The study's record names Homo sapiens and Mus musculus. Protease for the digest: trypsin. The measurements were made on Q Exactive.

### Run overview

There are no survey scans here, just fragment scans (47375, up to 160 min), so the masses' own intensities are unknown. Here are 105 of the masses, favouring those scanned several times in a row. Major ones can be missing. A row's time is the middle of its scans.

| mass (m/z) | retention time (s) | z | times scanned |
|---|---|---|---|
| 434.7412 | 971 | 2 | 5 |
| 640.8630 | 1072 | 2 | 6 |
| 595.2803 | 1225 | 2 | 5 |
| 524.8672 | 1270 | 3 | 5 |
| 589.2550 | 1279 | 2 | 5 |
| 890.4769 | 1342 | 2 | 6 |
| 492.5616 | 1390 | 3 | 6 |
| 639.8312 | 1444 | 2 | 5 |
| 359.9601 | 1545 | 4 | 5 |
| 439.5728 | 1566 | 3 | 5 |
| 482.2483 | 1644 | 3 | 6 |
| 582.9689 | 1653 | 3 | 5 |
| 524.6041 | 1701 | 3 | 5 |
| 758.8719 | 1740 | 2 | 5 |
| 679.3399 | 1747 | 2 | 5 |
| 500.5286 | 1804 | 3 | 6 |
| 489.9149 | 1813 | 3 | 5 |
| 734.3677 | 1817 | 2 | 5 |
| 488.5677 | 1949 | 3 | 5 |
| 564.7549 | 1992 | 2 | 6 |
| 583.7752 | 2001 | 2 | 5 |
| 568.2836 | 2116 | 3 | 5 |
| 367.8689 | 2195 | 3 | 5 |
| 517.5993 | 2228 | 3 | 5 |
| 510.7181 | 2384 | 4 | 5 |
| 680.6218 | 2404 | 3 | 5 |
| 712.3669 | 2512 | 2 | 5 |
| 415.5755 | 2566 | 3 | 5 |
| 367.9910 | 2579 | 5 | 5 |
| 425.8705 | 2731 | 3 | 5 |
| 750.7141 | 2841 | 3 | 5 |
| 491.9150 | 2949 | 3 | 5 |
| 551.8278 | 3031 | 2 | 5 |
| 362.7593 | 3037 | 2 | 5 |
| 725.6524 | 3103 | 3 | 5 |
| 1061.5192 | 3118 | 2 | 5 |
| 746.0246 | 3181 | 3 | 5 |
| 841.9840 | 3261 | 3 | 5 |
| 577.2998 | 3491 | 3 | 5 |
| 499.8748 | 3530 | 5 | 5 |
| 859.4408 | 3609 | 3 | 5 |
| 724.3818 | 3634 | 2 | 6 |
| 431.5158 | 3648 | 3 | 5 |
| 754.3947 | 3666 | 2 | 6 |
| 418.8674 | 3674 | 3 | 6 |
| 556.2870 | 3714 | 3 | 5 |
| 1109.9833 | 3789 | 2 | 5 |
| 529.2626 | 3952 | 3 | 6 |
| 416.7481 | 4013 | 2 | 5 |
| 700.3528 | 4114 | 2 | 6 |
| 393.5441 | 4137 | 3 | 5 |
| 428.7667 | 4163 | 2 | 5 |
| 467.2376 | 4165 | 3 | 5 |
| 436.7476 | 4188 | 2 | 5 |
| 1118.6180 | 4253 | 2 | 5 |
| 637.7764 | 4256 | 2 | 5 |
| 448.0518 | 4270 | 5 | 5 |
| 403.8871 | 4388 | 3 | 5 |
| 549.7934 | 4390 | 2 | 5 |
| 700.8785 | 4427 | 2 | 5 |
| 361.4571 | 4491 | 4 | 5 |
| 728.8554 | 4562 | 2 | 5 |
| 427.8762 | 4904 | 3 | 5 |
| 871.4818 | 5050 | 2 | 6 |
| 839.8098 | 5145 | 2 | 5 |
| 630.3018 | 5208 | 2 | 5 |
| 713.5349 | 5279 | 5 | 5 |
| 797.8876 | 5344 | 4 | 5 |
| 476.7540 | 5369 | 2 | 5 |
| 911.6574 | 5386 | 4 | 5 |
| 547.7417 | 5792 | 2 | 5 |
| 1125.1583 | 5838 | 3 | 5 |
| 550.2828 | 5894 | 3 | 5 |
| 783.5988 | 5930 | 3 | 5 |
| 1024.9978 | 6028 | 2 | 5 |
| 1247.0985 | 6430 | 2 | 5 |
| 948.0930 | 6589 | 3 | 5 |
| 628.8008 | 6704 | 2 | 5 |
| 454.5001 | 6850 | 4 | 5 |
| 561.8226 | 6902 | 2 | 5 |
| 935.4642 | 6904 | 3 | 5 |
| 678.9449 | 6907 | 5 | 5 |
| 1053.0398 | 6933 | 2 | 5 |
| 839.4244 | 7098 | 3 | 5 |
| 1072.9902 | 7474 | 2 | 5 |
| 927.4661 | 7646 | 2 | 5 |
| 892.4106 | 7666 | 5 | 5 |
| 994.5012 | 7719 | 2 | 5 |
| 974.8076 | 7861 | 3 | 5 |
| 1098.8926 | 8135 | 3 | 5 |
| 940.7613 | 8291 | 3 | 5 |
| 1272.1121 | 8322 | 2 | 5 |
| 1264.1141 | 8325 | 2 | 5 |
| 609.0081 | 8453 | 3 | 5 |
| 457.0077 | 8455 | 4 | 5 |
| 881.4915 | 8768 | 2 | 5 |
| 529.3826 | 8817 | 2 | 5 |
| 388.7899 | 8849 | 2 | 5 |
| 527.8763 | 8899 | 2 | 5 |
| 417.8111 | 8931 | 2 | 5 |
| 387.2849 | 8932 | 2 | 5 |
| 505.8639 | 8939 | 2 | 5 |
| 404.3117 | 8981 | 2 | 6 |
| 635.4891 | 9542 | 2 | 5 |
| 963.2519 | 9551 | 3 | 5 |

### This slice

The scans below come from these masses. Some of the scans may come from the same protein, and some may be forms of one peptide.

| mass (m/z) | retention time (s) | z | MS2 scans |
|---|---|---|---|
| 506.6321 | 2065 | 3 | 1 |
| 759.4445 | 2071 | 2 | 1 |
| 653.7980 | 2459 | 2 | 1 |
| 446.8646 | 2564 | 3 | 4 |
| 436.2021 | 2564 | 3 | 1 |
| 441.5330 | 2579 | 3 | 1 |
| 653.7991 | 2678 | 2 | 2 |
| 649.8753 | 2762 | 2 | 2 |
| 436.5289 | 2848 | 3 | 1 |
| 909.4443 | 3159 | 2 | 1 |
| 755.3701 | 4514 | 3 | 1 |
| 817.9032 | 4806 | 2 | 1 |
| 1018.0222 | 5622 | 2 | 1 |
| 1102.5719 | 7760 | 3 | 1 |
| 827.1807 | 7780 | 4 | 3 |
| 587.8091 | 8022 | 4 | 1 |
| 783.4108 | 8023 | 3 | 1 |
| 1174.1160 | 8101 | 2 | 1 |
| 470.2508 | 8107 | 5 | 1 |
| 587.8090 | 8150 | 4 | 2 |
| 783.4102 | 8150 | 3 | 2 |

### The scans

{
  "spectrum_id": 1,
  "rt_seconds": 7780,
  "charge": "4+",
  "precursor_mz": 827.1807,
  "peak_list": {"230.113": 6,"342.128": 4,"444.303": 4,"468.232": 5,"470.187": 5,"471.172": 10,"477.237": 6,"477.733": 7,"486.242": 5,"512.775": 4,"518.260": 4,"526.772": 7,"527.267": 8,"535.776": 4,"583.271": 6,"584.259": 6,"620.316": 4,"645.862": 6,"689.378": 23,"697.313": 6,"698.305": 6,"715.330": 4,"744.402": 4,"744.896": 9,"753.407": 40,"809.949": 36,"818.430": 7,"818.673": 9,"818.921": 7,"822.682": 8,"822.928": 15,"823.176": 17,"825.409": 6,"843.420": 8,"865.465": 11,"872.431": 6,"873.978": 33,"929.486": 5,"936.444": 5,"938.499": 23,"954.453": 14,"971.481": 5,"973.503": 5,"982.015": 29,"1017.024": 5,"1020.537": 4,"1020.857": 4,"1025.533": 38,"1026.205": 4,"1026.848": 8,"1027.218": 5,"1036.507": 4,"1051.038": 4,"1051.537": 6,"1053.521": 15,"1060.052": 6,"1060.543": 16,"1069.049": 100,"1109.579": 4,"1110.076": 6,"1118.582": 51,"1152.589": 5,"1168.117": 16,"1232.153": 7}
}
Proposed sequence: QTEELNQQVVSSSEQLQSYQAEIIELRR
Assignment confidence: 0.90
Matched peaks: b2 at 230.113 | b3-NH3 at 342.128 | y3 at 444.303 | b4-H2O at 470.187 | b4-NH3 at 471.172 | b5-H2O at 583.271 | b5-NH3 at 584.259 | y10++ at 645.862 | y11++ at 689.378 | b6-H2O at 697.313 | b6-NH3 at 698.305 | b6 at 715.330 | y12-H2O++ at 744.402 | y12-NH3++ at 744.896 | y12++ at 753.407 | y13++ at 809.949 | y14-NH3++ at 865.465 | y14++ at 873.978 | y15-H2O++ at 929.486 | y15++ at 938.499 | y16-NH3++ at 973.503 | y16++ at 982.015 | y17-NH3++ at 1017.024 | y17++ at 1025.533 | y18-H2O++ at 1060.052 | y18-NH3++ at 1060.543 | y18++ at 1069.049 | y19-H2O++ at 1109.579 | y19-NH3++ at 1110.076 | y19++ at 1118.582 | y20++ at 1168.117 | y21++ at 1232.153

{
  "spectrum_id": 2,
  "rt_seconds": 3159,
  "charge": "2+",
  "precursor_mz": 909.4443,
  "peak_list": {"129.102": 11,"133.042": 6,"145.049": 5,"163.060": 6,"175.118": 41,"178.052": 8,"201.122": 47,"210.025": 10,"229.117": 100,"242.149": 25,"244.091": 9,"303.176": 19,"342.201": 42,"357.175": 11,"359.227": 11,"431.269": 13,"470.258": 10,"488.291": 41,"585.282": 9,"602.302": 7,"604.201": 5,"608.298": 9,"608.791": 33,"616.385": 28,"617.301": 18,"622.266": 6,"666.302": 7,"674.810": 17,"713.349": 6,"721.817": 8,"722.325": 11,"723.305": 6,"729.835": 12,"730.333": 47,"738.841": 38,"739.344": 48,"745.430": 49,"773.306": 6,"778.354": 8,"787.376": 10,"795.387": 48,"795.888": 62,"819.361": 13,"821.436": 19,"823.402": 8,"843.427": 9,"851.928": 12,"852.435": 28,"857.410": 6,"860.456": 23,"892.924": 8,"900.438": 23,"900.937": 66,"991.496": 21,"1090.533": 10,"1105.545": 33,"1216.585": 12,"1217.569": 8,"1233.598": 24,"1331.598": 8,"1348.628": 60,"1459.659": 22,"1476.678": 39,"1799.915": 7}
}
Proposed sequence: DLIQDQNMDEKGKQR
Assignment confidence: 0.99
Matched peaks: y1 at 175.118 | a2 at 201.122 | b2 at 229.117 | int IQ at 242.149 | int QD at 244.091 | y2 at 303.176 | b3 at 342.201 | int IQD at 357.175 | y3 at 431.269 | b4 at 470.258 | y4 at 488.291 | b5 at 585.282 | y10-H2O++ at 608.298 | y10-NH3++ at 608.791 | y5 at 616.385 | y10++ at 617.301 | y11-NH3++ at 666.302 | y11++ at 674.810 | b6 at 713.349 | y12-H2O++ at 729.835 | y12-NH3++ at 730.333 | y12++ at 738.841 | y12++ isotope at 739.344 | y6 at 745.430 | y13++ at 795.387 | y13++ isotope at 795.888 | y7-NH3 at 843.427 | y14++ at 851.928 | y7 at 860.456 | parent-H2O++ at 900.438 | parent-NH3++ at 900.937 | y8 at 991.496 | y9 at 1105.545 | y10 at 1233.598 | y11-NH3 at 1331.598 | y11 at 1348.628 | y12-NH3 at 1459.659 | y12 at 1476.678

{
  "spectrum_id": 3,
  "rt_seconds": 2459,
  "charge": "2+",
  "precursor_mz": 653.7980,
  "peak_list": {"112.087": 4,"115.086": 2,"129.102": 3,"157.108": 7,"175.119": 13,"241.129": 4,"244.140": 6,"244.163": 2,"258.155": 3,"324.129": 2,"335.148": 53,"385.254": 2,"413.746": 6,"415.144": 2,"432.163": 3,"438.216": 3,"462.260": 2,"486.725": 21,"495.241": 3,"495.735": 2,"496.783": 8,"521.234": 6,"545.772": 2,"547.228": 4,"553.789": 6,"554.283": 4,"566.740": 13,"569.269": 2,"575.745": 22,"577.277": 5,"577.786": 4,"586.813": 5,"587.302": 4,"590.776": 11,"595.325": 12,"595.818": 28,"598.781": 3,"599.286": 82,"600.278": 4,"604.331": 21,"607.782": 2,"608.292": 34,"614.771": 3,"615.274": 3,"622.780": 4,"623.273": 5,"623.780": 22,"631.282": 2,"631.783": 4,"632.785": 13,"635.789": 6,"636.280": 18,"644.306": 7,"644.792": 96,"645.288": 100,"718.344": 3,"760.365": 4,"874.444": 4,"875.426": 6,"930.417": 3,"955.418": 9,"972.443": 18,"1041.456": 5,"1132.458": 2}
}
Proposed sequence: TRWC(cam)RPDC(cam)R
Assignment confidence: 0.95
Matched peaks: imm. R-NH3 at 112.087 | y1-H2O at 157.108 | y1 at 175.119 | b2-NH3 at 241.129 | b2 at 258.155 | y2 at 335.148 | y3-H2O at 432.163 | b7++ at 486.725 | y4 at 547.228 | b8++ at 566.740 | parent-H2O++ at 644.792 | parent-NH3++ at 645.288 | b5 at 760.365 | b7-NH3 at 955.418 | b7 at 972.443

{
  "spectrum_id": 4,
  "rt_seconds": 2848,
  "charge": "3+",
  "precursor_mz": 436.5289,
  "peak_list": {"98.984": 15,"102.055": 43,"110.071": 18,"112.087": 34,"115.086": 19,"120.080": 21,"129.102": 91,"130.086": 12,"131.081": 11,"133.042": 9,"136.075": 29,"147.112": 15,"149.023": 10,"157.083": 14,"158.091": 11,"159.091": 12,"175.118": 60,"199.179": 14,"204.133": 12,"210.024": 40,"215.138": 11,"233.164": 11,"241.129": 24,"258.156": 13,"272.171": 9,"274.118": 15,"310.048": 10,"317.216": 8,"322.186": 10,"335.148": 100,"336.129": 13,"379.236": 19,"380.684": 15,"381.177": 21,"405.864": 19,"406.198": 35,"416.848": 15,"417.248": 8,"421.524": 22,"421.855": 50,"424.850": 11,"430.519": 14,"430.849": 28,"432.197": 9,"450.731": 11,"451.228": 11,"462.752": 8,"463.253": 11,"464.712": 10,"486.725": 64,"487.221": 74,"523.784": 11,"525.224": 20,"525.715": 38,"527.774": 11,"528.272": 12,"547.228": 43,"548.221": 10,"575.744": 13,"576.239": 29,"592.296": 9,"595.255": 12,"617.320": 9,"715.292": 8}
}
Proposed sequence: no confident match

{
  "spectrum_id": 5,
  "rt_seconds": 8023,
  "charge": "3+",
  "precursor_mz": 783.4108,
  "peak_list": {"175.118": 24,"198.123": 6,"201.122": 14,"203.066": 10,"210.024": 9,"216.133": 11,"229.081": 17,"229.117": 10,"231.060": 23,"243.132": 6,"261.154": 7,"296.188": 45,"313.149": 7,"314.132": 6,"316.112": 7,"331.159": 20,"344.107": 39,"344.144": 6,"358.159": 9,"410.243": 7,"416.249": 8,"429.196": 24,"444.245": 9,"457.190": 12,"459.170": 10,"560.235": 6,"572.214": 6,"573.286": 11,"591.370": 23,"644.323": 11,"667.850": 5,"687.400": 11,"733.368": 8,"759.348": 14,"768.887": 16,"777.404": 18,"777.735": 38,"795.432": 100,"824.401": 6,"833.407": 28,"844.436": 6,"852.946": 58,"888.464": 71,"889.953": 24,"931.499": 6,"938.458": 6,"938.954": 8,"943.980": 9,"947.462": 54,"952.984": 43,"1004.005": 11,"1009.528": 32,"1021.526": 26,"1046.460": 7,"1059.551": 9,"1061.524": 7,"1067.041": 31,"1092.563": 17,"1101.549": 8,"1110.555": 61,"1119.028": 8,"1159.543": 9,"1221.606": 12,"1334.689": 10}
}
Proposed sequence: KSDLEAN(deam)SEALIQEIDFLRR
Assignment confidence: 0.99
Matched peaks: y1 at 175.118 | b2-H2O at 198.123 | int DL-CO at 201.122 | int SD at 203.066 | b2 at 216.133 | int DL at 229.117 | int LE at 243.132 | y4++ at 296.188 | b3-H2O at 313.149 | b3-NH3 at 314.132 | int EAN(deam) at 316.112 | b3 at 331.159 | int DLE at 358.159 | y6++ at 410.243 | a4 at 416.249 | int DLEA at 429.196 | b4 at 444.245 | b5 at 573.286 | y4 at 591.370 | b6 at 644.323 | y11++ at 687.400 | b7 at 759.348 | parent-H2O+++ at 777.404 | parent-NH3+++ at 777.735 | y13++ at 795.432 | y14-NH3++ at 844.436 | y14++ at 852.946 | y15++ at 888.464 | y7-NH3 at 931.499 | y16-H2O++ at 943.980 | y16++ at 952.984 | y17++ at 1009.528 | b10 at 1046.460 | y8-NH3 at 1059.551 | y18++ at 1067.041 | y19-H2O++ at 1101.549 | y19++ at 1110.555 | b11 at 1159.543

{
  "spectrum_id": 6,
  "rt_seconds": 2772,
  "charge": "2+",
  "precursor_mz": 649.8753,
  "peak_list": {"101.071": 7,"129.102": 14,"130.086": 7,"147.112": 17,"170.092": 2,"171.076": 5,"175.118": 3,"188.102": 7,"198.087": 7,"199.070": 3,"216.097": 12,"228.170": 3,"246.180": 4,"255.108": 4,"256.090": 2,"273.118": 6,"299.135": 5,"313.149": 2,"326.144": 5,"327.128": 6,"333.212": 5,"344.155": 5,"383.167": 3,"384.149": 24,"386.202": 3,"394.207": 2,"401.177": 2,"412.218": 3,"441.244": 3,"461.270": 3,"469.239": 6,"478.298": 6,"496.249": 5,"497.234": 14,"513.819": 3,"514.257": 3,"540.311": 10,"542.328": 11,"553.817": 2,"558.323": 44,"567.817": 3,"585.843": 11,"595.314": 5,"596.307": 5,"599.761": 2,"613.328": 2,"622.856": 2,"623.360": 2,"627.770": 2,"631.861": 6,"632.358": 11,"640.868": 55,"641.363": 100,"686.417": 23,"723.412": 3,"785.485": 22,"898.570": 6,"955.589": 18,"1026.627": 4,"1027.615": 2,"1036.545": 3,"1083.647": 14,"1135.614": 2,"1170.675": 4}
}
Proposed sequence: unidentified

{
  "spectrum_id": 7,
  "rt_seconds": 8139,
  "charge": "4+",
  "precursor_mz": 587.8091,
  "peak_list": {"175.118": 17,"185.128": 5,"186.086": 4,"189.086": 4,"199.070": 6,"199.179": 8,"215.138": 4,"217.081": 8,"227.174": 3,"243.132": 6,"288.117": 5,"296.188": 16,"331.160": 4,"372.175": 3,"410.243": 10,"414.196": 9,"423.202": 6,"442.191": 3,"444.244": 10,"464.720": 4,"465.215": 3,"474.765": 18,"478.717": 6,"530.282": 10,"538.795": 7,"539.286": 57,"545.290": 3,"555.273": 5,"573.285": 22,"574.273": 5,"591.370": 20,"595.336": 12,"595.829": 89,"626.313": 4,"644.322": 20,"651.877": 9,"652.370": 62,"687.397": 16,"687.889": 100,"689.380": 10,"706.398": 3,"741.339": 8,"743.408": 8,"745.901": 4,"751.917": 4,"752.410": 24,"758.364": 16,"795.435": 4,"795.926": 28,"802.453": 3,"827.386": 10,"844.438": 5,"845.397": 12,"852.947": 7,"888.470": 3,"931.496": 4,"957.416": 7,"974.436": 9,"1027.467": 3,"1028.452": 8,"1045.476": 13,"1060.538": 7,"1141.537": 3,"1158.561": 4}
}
The same neutral mass as scan 5, at another charge, but 2 min later. A modification may sit on another residue here, which would move the fragments between the two sites. The peaks in common include that scan's b5, b6, y1, y4, y4++, y6++, y14++ and y15++.
Proposed sequence: KSDLEANSEALIQ(deam)EIDFLRR
Assignment confidence: 0.99
Matched peaks: y1 at 175.118 | int AL at 185.128 | int AN at 186.086 | int SE-CO at 189.086 | int SE-H2O at 199.070 | int LI-CO at 199.179 | int LE-CO at 215.138 | int SE at 217.081 | int LI at 227.174 | int LE at 243.132 | int SEA at 288.117 | y4++ at 296.188 | b3 at 331.160 | int IQ(deam)E at 372.175 | y6++ at 410.243 | b8-H2O++ at 414.196 | b8++ at 423.202 | b4 at 444.244 | y7++ at 474.765 | b9-H2O++ at 478.717 | y8-H2O++ at 530.282 | y8++ at 539.286 | a5 at 545.290 | b5-H2O at 555.273 | b5 at 573.285 | y4 at 591.370 | y9++ at 595.829 | b6-H2O at 626.313 | b6 at 644.322 | y10++ at 652.370 | y11++ at 687.889 | y5 at 706.398 | b7-NH3 at 741.339 | y12-H2O++ at 743.408 | y12++ at 752.410 | b7 at 758.364 | y13++ at 795.926 | y6-NH3 at 802.453 | b8-H2O at 827.386 | y14-NH3++ at 844.438 | b8 at 845.397 | y14++ at 852.947 | y15++ at 888.470 | y7-NH3 at 931.496 | b9-NH3 at 957.416 | b9 at 974.436 | b10-H2O at 1027.467 | b10-NH3 at 1028.452 | b10 at 1045.476 | y8-NH3 at 1060.538 | b11-NH3 at 1141.537 | b11 at 1158.561

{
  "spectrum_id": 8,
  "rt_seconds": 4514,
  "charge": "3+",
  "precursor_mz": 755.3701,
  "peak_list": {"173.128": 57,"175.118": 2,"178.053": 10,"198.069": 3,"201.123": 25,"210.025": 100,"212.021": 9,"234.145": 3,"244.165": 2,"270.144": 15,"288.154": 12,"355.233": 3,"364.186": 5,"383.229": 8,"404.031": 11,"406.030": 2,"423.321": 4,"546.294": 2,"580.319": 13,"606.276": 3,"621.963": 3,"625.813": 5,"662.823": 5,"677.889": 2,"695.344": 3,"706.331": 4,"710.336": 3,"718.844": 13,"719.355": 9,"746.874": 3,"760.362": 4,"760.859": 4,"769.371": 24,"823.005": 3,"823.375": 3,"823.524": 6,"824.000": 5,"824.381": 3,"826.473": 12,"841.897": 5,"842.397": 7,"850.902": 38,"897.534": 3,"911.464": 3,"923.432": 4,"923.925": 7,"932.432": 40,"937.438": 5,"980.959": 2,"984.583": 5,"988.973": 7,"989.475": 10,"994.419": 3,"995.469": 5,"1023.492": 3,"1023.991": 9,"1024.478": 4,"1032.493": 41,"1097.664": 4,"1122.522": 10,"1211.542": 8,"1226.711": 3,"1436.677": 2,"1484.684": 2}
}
Proposed sequence: SISLYYTGEKGQNQDYRGGK
Assignment confidence: 0.99
Matched peaks: a2 at 173.128 | b2 at 201.123 | b3-H2O at 270.144 | b3 at 288.154 | int SLY at 364.186 | b4-H2O at 383.229 | b5-H2O at 546.294 | y5 at 580.319 | y11++ at 625.813 | y6 at 695.344 | y13-NH3++ at 710.336 | y13++ at 718.844 | y14-H2O++ at 760.362 | y14-NH3++ at 760.859 | y14++ at 769.371 | y15-H2O++ at 841.897 | y15-NH3++ at 842.397 | y15++ at 850.902 | y16-H2O++ at 923.432 | y16-NH3++ at 923.925 | y16++ at 932.432 | y8 at 937.438 | y17++ at 988.973 | y17++ isotope at 989.475 | y18-H2O++ at 1023.492 | y18++ at 1032.493 | y10 at 1122.522 | y13 at 1436.677

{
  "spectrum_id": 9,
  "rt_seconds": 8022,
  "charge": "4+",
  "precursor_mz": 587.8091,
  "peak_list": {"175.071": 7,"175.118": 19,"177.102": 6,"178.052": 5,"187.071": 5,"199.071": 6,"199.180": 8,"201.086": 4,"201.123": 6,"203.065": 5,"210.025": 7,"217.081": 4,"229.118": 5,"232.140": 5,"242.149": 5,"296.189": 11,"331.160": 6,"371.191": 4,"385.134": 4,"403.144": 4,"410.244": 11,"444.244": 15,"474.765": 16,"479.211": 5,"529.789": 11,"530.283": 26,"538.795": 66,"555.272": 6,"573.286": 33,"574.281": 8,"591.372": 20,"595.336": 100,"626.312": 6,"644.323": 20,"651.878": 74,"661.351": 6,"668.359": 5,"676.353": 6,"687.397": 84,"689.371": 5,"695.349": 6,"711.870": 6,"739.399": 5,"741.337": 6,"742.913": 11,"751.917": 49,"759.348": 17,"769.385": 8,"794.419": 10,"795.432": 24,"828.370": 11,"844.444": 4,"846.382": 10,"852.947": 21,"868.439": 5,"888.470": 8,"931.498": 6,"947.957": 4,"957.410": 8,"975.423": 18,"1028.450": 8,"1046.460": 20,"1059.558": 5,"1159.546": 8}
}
The same precursor as scan 7, but 2 min earlier. A modification may sit on another residue here, which would move the fragments between the two sites. The peaks in common include that scan's b6, y1, y4, y4++, y6++, y7++, y14++ and y15++.
Proposed sequence: KSDLEAN(deam)SEALIQEIDFLRR
Assignment confidence: 0.99
Matched peaks: int SD-CO at 175.071 | y1 at 175.118 | int AN(deam) at 187.071 | int SE-H2O at 199.071 | int EA at 201.086 | int DL-CO at 201.123 | int SD at 203.065 | int SE at 217.081 | int DL at 229.118 | int IQ at 242.149 | y4++ at 296.189 | b3 at 331.160 | int IQE at 371.191 | int EAN(deam)S at 403.144 | y6++ at 410.244 | b4 at 444.244 | y7++ at 474.765 | b9-H2O++ at 479.211 | y8-H2O++ at 529.789 | y8-NH3++ at 530.283 | y8++ at 538.795 | b5-H2O at 555.272 | b5 at 573.286 | y4 at 591.372 | y9++ at 595.336 | b6-H2O at 626.312 | b6 at 644.323 | y10++ at 651.878 | y11++ at 687.397 | y5-NH3 at 689.371 | b7-H2O at 741.337 | y12-H2O++ at 742.913 | y12++ at 751.917 | b7 at 759.348 | y13++ at 795.432 | b8-H2O at 828.370 | b8 at 846.382 | y14++ at 852.947 | y15++ at 888.470 | y7-NH3 at 931.498 | b9-H2O at 957.410 | b9 at 975.423 | b10-H2O at 1028.450 | b10 at 1046.460 | y8-NH3 at 1059.558 | b11 at 1159.546

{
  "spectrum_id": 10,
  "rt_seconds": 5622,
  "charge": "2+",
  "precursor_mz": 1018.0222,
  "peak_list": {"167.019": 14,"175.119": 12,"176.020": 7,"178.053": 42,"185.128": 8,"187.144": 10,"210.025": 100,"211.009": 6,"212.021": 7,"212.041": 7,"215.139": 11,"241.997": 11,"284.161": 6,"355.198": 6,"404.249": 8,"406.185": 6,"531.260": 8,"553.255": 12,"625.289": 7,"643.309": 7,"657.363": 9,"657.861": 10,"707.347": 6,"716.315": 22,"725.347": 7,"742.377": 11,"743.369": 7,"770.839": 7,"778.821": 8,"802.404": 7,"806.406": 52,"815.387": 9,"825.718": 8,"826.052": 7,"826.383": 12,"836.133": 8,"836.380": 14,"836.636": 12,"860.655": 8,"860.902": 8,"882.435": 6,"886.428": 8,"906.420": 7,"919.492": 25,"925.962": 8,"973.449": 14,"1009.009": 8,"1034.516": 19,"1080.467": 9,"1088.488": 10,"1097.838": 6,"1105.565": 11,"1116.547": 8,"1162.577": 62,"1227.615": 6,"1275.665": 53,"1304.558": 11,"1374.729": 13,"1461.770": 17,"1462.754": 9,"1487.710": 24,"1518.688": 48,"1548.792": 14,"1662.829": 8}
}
Proposed sequence: LASTNSSVLGADLPSSMKEK
Assignment confidence: 0.99
Matched peaks: b2 at 185.128 | b4-H2O at 355.198 | y3 at 404.249 | int PSSMK at 531.260 | b7-H2O at 643.309 | b8-H2O at 742.377 | y7 at 806.406 | y17++ at 882.435 | y8 at 919.492 | y18++ at 925.962 | parent-H2O++ at 1009.009 | y9 at 1034.516 | y10 at 1105.565 | b12 at 1116.547 | y11 at 1162.577 | y12 at 1275.665 | y13 at 1374.729 | y14 at 1461.770 | y15 at 1548.792 | y16 at 1662.829

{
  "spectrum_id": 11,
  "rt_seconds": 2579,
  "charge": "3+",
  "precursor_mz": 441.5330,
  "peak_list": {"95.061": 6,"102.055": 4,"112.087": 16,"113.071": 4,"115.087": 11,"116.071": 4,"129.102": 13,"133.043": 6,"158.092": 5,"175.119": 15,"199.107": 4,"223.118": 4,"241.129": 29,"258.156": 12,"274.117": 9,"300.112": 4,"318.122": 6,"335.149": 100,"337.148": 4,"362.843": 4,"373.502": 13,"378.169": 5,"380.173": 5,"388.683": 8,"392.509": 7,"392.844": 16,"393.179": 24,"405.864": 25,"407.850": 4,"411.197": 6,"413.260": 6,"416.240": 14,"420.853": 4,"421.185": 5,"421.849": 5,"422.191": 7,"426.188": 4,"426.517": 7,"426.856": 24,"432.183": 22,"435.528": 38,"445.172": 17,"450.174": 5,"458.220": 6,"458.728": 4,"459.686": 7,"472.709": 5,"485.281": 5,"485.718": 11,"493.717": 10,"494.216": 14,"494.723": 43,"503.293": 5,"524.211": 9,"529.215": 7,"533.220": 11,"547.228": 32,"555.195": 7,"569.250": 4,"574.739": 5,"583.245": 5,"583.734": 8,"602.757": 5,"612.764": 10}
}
Relative to scan 3, the neutral mass is about 16.00 Da heavier. Recurring here: that scan's b2, y1, y2 and y4. Shifted by that mass, divided by the ion's charge: that scan's b7++ to 494.723, b8++ to 574.739.
Proposed sequence: TRW(ox)C(cam)RPDC(cam)R
Assignment confidence: 0.90
Matched peaks: imm. R-NH3 at 112.087 | imm. C(cam) at 133.043 | y1-NH3 at 158.092 | y1 at 175.119 | b2-NH3 at 241.129 | b2 at 258.156 | y4++ at 274.117 | y2-NH3 at 318.122 | y2 at 335.149 | b5-NH3++ at 380.173 | b5++ at 388.683 | y8+++ at 407.850 | y6++ at 432.183 | parent-H2O+++ at 435.528 | y3 at 450.174 | b7-H2O++ at 485.718 | b7++ at 494.723 | y7-H2O++ at 524.211 | y4-H2O at 529.215 | y7++ at 533.220 | y4 at 547.228 | b8++ at 574.739 | y8-NH3++ at 602.757

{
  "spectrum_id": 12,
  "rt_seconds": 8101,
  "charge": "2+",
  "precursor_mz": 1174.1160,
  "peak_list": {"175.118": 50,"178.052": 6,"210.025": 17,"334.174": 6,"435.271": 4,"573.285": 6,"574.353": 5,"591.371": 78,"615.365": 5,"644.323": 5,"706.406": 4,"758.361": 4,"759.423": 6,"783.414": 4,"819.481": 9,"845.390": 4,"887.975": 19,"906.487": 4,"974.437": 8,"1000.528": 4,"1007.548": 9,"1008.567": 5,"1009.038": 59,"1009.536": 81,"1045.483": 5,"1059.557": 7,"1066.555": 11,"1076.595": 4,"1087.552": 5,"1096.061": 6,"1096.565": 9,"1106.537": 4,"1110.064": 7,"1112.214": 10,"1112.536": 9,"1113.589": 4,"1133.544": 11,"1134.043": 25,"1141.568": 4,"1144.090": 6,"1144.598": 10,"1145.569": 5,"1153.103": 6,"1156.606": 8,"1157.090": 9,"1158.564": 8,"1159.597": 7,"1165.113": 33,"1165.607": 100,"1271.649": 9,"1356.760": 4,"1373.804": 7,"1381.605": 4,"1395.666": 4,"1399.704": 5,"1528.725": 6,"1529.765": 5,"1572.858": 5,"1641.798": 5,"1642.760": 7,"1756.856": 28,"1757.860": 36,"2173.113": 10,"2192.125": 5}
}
Relative to scan 7, the neutral mass is about 0.99 Da lighter. The peaks in common include scan 7's b7, b8, b9, b10, b11, y1, y4 and y5. Moved by the same mass, divided by the ion's charge: that scan's y15++ to 887.975.
Proposed sequence: KSDLEANSEALIQEIDFLRR
Assignment confidence: 0.99
Matched peaks: y1 at 175.118 | b5 at 573.285 | y4-NH3 at 574.353 | y4 at 591.371 | b6 at 644.323 | y5 at 706.406 | b7 at 758.361 | y6 at 819.481 | b8 at 845.390 | y15++ at 887.975 | b9 at 974.437 | y17-NH3++ at 1000.528 | y17++ at 1009.038 | y17++ isotope at 1009.536 | b10 at 1045.483 | y8-NH3 at 1059.557 | y18++ at 1066.555 | y8 at 1076.595 | y19++ at 1110.064 | b11 at 1158.564 | parent-H2O++ at 1165.113 | parent-NH3++ at 1165.607 | b12 at 1271.649 | y11-NH3 at 1356.760 | y11 at 1373.804 | b13 at 1399.704 | b14 at 1528.725 | y13-NH3 at 1572.858 | b16 at 1756.856 | b16 isotope at 1757.860 | b19 at 2173.113

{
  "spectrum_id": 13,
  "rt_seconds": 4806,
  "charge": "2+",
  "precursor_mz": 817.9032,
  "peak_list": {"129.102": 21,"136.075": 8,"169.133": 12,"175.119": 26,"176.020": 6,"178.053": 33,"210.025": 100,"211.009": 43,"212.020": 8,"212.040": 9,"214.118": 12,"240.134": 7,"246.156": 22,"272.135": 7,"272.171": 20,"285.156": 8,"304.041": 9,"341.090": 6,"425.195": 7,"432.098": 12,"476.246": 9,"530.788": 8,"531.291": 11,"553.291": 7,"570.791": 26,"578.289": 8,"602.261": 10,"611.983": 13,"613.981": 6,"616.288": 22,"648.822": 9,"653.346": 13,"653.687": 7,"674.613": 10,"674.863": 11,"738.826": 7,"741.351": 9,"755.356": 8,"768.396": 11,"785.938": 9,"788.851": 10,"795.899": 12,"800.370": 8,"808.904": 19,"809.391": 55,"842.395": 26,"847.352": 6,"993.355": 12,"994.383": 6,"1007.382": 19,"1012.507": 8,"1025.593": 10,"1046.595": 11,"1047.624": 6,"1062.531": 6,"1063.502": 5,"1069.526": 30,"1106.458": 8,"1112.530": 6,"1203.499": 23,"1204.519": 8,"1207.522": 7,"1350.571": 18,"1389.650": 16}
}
Proposed sequence: RDSLENTLTETEAR
Assignment confidence: 0.65
Matched peaks: y1 at 175.119 | y2 at 246.156 | b2 at 272.135 | y4 at 476.246 | parent-H2O++ at 808.904 | parent-NH3++ at 809.391 | b9-H2O at 1012.507 | b12 at 1389.650

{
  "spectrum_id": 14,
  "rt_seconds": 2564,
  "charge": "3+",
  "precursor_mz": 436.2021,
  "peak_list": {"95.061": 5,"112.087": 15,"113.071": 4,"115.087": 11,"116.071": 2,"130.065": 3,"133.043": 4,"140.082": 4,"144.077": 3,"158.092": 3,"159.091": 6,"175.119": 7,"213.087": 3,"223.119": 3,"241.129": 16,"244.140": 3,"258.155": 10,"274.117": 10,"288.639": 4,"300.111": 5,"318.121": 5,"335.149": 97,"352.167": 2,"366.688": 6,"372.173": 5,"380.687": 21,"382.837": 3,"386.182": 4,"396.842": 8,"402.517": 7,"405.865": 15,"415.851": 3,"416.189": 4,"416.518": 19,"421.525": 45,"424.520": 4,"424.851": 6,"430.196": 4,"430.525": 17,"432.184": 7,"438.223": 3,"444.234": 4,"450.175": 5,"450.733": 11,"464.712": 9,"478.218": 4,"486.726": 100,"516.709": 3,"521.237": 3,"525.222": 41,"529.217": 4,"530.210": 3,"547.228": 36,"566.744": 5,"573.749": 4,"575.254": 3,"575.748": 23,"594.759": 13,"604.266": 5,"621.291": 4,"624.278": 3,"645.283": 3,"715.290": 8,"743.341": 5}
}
Same neutral mass as scan 3, in a different charge state, but 2 min later. Shared peaks include scan 3's b2, b7++, b8++, y1, y2 and y4.
Proposed sequence: TRWC(cam)RPDC(cam)R
Assignment confidence: 0.99
Matched peaks: imm. R-NH3 at 112.087 | imm. C(cam) at 133.043 | y1-NH3 at 158.092 | imm. W at 159.091 | y1 at 175.119 | int PD at 213.087 | b2-NH3 at 241.129 | b2 at 258.155 | y4++ at 274.117 | y2-NH3 at 318.121 | y2 at 335.149 | y5++ at 352.167 | b5-NH3++ at 372.173 | b5++ at 380.687 | y8+++ at 402.517 | parent-H2O+++ at 430.196 | parent-NH3+++ at 430.525 | y6++ at 432.184 | b3 at 444.234 | y3 at 450.175 | b7++ at 486.726 | y7-NH3++ at 516.709 | y7++ at 525.222 | y4-H2O at 529.217 | y4 at 547.228 | b8++ at 566.744 | y8-NH3++ at 594.759 | b4 at 604.266 | b5-NH3 at 743.341

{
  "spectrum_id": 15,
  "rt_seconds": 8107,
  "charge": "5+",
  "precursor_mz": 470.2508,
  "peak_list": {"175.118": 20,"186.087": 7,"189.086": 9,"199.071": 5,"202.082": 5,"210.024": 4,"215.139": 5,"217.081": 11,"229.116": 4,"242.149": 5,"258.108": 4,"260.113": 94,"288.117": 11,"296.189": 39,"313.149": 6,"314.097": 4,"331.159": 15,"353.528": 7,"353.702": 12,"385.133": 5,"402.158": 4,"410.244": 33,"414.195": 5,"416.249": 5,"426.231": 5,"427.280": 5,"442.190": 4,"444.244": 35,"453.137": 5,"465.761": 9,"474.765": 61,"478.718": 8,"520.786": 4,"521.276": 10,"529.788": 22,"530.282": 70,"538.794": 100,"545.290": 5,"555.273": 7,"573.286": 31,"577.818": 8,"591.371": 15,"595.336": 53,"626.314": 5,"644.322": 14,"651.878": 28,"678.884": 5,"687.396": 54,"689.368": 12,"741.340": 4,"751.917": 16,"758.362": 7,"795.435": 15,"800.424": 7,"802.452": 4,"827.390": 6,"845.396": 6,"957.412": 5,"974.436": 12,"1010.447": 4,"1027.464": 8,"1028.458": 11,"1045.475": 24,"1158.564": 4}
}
Same neutral mass as scan 12, at another charge and at about the same time. Recurring here: that scan's b6, b7, b8, b9, b10, b11, y1 and y4.
Proposed sequence: KSDLEANSEALIQEIDFLRR
Assignment confidence: 0.99
Matched peaks: y1 at 175.118 | int AN at 186.087 | int SE-CO at 189.086 | int SE-H2O at 199.071 | int NS at 202.082 | int SE at 217.081 | int DL at 229.116 | int IQ at 242.149 | int QE at 258.108 | int SEA at 288.117 | y4++ at 296.189 | b3-H2O at 313.149 | b3 at 331.159 | y5++ at 353.702 | int EANS at 402.158 | y6++ at 410.244 | b8-H2O++ at 414.195 | a4 at 416.249 | b4-H2O at 426.231 | y3-NH3 at 427.280 | b4 at 444.244 | y7-H2O++ at 465.761 | y7++ at 474.765 | b9-H2O++ at 478.718 | y8-H2O++ at 529.788 | y8-NH3++ at 530.282 | y8++ at 538.794 | a5 at 545.290 | b5-H2O at 555.273 | b5 at 573.286 | y4 at 591.371 | y9++ at 595.336 | b6-H2O at 626.314 | b6 at 644.322 | y10++ at 651.878 | y11-NH3++ at 678.884 | y11++ at 687.396 | y5-NH3 at 689.368 | b7-NH3 at 741.340 | y12++ at 751.917 | b7 at 758.362 | y13++ at 795.435 | y6-NH3 at 802.452 | b8-H2O at 827.390 | b8 at 845.396 | b9-NH3 at 957.412 | b9 at 974.436 | b10-H2O at 1027.464 | b10-NH3 at 1028.458 | b10 at 1045.475 | b11 at 1158.564

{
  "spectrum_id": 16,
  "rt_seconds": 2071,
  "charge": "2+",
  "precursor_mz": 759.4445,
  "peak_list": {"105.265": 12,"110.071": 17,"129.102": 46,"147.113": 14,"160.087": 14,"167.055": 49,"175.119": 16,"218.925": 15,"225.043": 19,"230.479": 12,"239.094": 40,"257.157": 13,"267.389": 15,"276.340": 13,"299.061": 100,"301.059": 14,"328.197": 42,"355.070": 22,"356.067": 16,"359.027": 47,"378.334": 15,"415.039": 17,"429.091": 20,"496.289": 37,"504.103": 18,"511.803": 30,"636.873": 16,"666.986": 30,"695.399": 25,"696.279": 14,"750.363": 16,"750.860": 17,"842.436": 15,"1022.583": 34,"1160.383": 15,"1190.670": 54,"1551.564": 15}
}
Proposed sequence: KGAAPAPPGKTGPAVAK
Assignment confidence: 0.90
Matched peaks: y1-H2O at 129.102 | y1 at 147.113 | b3 at 257.157 | b4 at 328.197 | b6 at 496.289 | y11++ at 511.803 | y16++ at 695.399 | y11 at 1022.583 | y13 at 1190.670

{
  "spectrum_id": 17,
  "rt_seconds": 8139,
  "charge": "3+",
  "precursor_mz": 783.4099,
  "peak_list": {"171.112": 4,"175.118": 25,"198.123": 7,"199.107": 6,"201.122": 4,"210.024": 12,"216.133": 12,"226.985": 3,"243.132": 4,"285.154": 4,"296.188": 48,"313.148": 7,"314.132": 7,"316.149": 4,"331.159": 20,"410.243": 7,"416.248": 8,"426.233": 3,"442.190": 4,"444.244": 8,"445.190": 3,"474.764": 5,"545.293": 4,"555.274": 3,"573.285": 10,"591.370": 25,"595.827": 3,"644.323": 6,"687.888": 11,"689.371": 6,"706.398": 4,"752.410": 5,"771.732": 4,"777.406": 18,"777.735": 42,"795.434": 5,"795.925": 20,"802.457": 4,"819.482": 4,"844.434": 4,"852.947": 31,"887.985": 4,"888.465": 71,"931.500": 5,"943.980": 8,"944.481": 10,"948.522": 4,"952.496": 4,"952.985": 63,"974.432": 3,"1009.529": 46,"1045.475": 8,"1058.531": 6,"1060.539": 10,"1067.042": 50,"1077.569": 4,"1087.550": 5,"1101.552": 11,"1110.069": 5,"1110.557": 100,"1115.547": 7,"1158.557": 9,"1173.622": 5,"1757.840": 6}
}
Same neutral mass as scan 7, at another charge and at about the same time. Shared peaks include scan 7's y6++, y7++, y9++, y11++, y12++, y13++, y14++ and y15++.
Proposed sequence: KSDLEANSEALIQ(deam)EIDFLRR
Assignment confidence: 0.99
Matched peaks: y1 at 175.118 | b2-H2O at 198.123 | b2-NH3 at 199.107 | b2 at 216.133 | int LE at 243.132 | y4++ at 296.188 | b3-H2O at 313.148 | b3-NH3 at 314.132 | int SDL at 316.149 | b3 at 331.159 | y6++ at 410.243 | a4 at 416.248 | b4-H2O at 426.233 | b4 at 444.244 | int SDLE at 445.190 | y7++ at 474.764 | a5 at 545.293 | b5-H2O at 555.274 | b5 at 573.285 | y4 at 591.370 | y9++ at 595.827 | b6 at 644.323 | y11++ at 687.888 | y5-NH3 at 689.371 | y5 at 706.398 | y12++ at 752.410 | parent-H2O+++ at 777.406 | parent-NH3+++ at 777.735 | y13++ at 795.925 | y6-NH3 at 802.457 | y6 at 819.482 | y14-NH3++ at 844.434 | y14++ at 852.947 | y15++ at 888.465 | y7-NH3 at 931.500 | y16-H2O++ at 943.980 | y16-NH3++ at 944.481 | y7 at 948.522 | y16++ at 952.985 | b9 at 974.432 | y17++ at 1009.529 | b10 at 1045.475 | y18-NH3++ at 1058.531 | y8-NH3 at 1060.539 | y18++ at 1067.042 | y8 at 1077.569 | b19++ at 1087.550 | y19-H2O++ at 1101.552 | y19++ at 1110.557 | b11 at 1158.557 | y9-NH3 at 1173.622 | b16 at 1757.840

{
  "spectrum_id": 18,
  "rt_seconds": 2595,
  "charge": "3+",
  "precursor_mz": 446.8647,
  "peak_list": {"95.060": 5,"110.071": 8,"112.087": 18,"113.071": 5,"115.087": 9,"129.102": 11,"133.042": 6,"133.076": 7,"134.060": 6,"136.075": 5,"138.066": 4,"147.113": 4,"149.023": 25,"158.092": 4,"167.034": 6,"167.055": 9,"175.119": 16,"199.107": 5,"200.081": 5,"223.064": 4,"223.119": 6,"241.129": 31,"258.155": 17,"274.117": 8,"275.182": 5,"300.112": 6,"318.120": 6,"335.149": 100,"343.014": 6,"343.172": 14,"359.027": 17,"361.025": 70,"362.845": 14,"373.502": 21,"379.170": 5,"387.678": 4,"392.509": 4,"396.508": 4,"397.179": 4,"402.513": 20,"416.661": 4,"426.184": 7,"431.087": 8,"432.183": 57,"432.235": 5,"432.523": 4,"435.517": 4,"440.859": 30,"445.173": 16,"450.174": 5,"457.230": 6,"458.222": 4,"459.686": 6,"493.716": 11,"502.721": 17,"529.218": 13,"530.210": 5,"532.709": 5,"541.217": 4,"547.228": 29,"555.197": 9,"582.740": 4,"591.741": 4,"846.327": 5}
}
Compared with scan 14, this peptide measures about 31.99 Da heavier. Recurring here: that scan's b2, y1, y2, y3, y4, y4++ and y6++. Shifted by that mass, divided by the ion's charge: scan 14's b7++ to 502.721, b8++ to 582.740, y7++ to 541.217.
Proposed sequence: TRW(diox)C(cam)RPDC(cam)R
Assignment confidence: 0.90
Matched peaks: imm. R-NH3 at 112.087 | imm. C(cam) at 133.042 | y1-NH3 at 158.092 | y1 at 175.119 | b2-NH3 at 241.129 | b2 at 258.155 | y4++ at 274.117 | y2-NH3 at 318.120 | y2 at 335.149 | b5-H2O++ at 387.678 | y6++ at 432.183 | parent-H2O+++ at 440.859 | y3 at 450.174 | b7-H2O++ at 493.716 | b7++ at 502.721 | y4-H2O at 529.218 | y7-NH3++ at 532.709 | y7++ at 541.217 | y4 at 547.228 | b8++ at 582.740 | y6-NH3 at 846.327

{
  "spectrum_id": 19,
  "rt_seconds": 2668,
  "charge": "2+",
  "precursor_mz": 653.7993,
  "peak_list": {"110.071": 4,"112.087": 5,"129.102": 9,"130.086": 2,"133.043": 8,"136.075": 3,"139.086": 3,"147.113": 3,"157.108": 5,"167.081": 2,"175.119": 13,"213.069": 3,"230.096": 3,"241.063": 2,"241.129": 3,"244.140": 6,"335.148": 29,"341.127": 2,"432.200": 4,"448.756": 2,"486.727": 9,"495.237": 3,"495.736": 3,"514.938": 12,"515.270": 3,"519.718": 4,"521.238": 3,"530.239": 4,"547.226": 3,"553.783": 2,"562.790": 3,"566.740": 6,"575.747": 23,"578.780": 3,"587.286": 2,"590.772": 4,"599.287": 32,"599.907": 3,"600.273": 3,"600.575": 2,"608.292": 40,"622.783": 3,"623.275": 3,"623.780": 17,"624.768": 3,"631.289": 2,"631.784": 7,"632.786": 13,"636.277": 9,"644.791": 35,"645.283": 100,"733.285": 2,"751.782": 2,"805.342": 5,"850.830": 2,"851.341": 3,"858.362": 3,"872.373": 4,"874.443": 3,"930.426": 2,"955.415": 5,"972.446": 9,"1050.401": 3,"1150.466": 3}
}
Same neutral mass as scan 14, in a different charge state, but 2 min later. Shared peaks include that scan's b7++, b8++, y1, y2 and y4.
Proposed sequence: TRWC(cam)RPDC(cam)R
Assignment confidence: 0.90
Matched peaks: imm. R-NH3 at 112.087 | imm. C(cam) at 133.043 | y1-H2O at 157.108 | y1 at 175.119 | b2-NH3 at 241.129 | y2 at 335.148 | b7++ at 486.727 | y4 at 547.226 | b8++ at 566.740 | int WC(cam)RP at 600.273 | parent-H2O++ at 644.791 | parent-NH3++ at 645.283 | b7-NH3 at 955.415 | b7 at 972.446

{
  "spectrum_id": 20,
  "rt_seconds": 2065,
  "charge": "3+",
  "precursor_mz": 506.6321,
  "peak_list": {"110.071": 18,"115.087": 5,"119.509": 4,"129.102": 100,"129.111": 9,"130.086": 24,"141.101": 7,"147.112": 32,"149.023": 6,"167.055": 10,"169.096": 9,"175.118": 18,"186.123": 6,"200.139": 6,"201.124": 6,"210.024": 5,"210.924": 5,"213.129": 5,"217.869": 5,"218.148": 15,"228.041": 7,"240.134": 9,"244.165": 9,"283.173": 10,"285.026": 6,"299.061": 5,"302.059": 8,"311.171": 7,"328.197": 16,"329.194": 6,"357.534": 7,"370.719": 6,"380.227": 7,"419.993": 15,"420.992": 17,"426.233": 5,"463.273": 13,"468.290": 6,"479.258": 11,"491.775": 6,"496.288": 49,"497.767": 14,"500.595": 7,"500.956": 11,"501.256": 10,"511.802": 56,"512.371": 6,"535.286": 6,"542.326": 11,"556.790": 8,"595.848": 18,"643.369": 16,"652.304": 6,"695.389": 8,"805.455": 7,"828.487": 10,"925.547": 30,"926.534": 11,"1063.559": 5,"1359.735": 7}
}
Same neutral mass as scan 16, in a different charge state and at about the same time. The peaks in common include scan 16's b4, b6, y1, y11++ and y16++.
Proposed sequence: KGAAPAPPGKTGPAVAK
Assignment confidence: 0.99
Matched peaks: y1-H2O at 129.102 | y1-NH3 at 130.086 | y1 at 147.112 | b2-NH3 at 169.096 | b2 at 186.123 | y2-H2O at 200.139 | y2-NH3 at 201.124 | b5++ at 213.129 | y2 at 218.148 | b3-NH3 at 240.134 | b4-NH3 at 311.171 | b4 at 328.197 | int PPGK at 380.227 | y10++ at 463.273 | y5-NH3 at 468.290 | b6-NH3 at 479.258 | b6 at 496.288 | parent-NH3+++ at 500.956 | y11++ at 511.802 | y6 at 542.326 | y13++ at 595.848 | y7 at 643.369 | y16++ at 695.389 | y9 at 828.487 | y10 at 925.547

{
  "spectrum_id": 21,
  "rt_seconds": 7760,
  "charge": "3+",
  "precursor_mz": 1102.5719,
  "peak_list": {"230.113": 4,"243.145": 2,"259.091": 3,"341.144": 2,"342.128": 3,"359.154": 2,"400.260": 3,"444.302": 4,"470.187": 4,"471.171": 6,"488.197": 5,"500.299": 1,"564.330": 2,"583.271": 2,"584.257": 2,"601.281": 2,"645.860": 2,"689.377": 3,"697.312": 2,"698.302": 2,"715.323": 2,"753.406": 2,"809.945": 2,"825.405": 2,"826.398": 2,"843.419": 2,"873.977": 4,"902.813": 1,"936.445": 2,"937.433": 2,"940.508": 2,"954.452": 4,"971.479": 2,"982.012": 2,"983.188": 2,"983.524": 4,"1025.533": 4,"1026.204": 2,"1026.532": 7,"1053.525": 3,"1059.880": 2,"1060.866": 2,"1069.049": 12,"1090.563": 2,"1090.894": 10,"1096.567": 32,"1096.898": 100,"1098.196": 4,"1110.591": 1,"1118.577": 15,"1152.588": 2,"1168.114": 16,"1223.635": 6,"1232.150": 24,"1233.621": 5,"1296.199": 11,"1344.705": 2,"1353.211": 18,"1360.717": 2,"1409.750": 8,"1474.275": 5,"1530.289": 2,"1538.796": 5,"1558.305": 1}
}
The same neutral mass as scan 1, at another charge and at about the same time. The peaks in common include scan 1's y13++, y14++, y16++, y17++, y18++, y19++, y20++ and y21++.
Proposed sequence: QTEELNQQVVSSSEQLQSYQAEIIELRR
Assignment confidence: 0.90
Matched peaks: b2 at 230.113 | int EE at 259.091 | b3-H2O at 341.144 | b3-NH3 at 342.128 | b3 at 359.154 | y6++ at 400.260 | y3 at 444.302 | b4-H2O at 470.187 | b4-NH3 at 471.171 | b4 at 488.197 | y8++ at 500.299 | y9++ at 564.330 | b5-H2O at 583.271 | b5-NH3 at 584.257 | b5 at 601.281 | y10++ at 645.860 | y11++ at 689.377 | b6-H2O at 697.312 | b6-NH3 at 698.302 | b6 at 715.323 | y12++ at 753.406 | y13++ at 809.945 | y14++ at 873.977 | y16++ at 982.012 | y17++ at 1025.533 | y18++ at 1069.049 | y19++ at 1118.577 | y20++ at 1168.114 | y21-NH3++ at 1223.635 | y21++ at 1232.150 | y11-NH3 at 1360.717 | y24++ at 1409.750 | y25++ at 1474.275 | y26++ at 1538.796

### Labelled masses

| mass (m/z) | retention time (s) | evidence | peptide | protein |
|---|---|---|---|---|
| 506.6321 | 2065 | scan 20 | KGAAPAPPGKTGPAVAK | TCOF1 |
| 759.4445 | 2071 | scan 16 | KGAAPAPPGKTGPAVAK | TCOF1 |
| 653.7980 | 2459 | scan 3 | TRWC(cam)RPDC(cam)R | - |
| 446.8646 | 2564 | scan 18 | TRW(diox)C(cam)RPDC(cam)R | - |
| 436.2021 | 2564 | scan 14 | TRWC(cam)RPDC(cam)R | - |
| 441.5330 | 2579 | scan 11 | TRW(ox)C(cam)RPDC(cam)R | - |
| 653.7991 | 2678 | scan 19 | TRWC(cam)RPDC(cam)R | - |
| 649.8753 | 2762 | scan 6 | unknown | - |
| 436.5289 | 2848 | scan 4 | unknown | - |
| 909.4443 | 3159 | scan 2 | DLIQDQNMDEKGKQR | PNN |
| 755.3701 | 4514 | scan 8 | SISLYYTGEKGQNQDYRGGK | NCL |
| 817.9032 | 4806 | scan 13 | RDSLENTLTETEAR (uncertain) | - |
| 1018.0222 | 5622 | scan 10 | LASTNSSVLGADLPSSMKEK | TCOF1 |
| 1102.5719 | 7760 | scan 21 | QTEELNQQVVSSSEQLQSYQAEIIELRR | - |
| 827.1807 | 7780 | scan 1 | QTEELNQQVVSSSEQLQSYQAEIIELRR | - |
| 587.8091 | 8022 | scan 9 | KSDLEAN(deam)SEALIQEIDFLRR | - |
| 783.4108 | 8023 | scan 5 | KSDLEAN(deam)SEALIQEIDFLRR | - |
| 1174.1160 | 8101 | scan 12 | KSDLEANSEALIQEIDFLRR | - |
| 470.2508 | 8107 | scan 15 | KSDLEANSEALIQEIDFLRR | - |
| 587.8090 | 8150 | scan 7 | KSDLEANSEALIQ(deam)EIDFLRR | - |
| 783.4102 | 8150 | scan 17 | KSDLEANSEALIQ(deam)EIDFLRR | - |

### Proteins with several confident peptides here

- Scans 10, 16 and 20: 2 peptides of Treacle protein (TCOF1, Q13428, Homo sapiens). These scans cover residues 105-124 and 384-400 of its 1488 residues.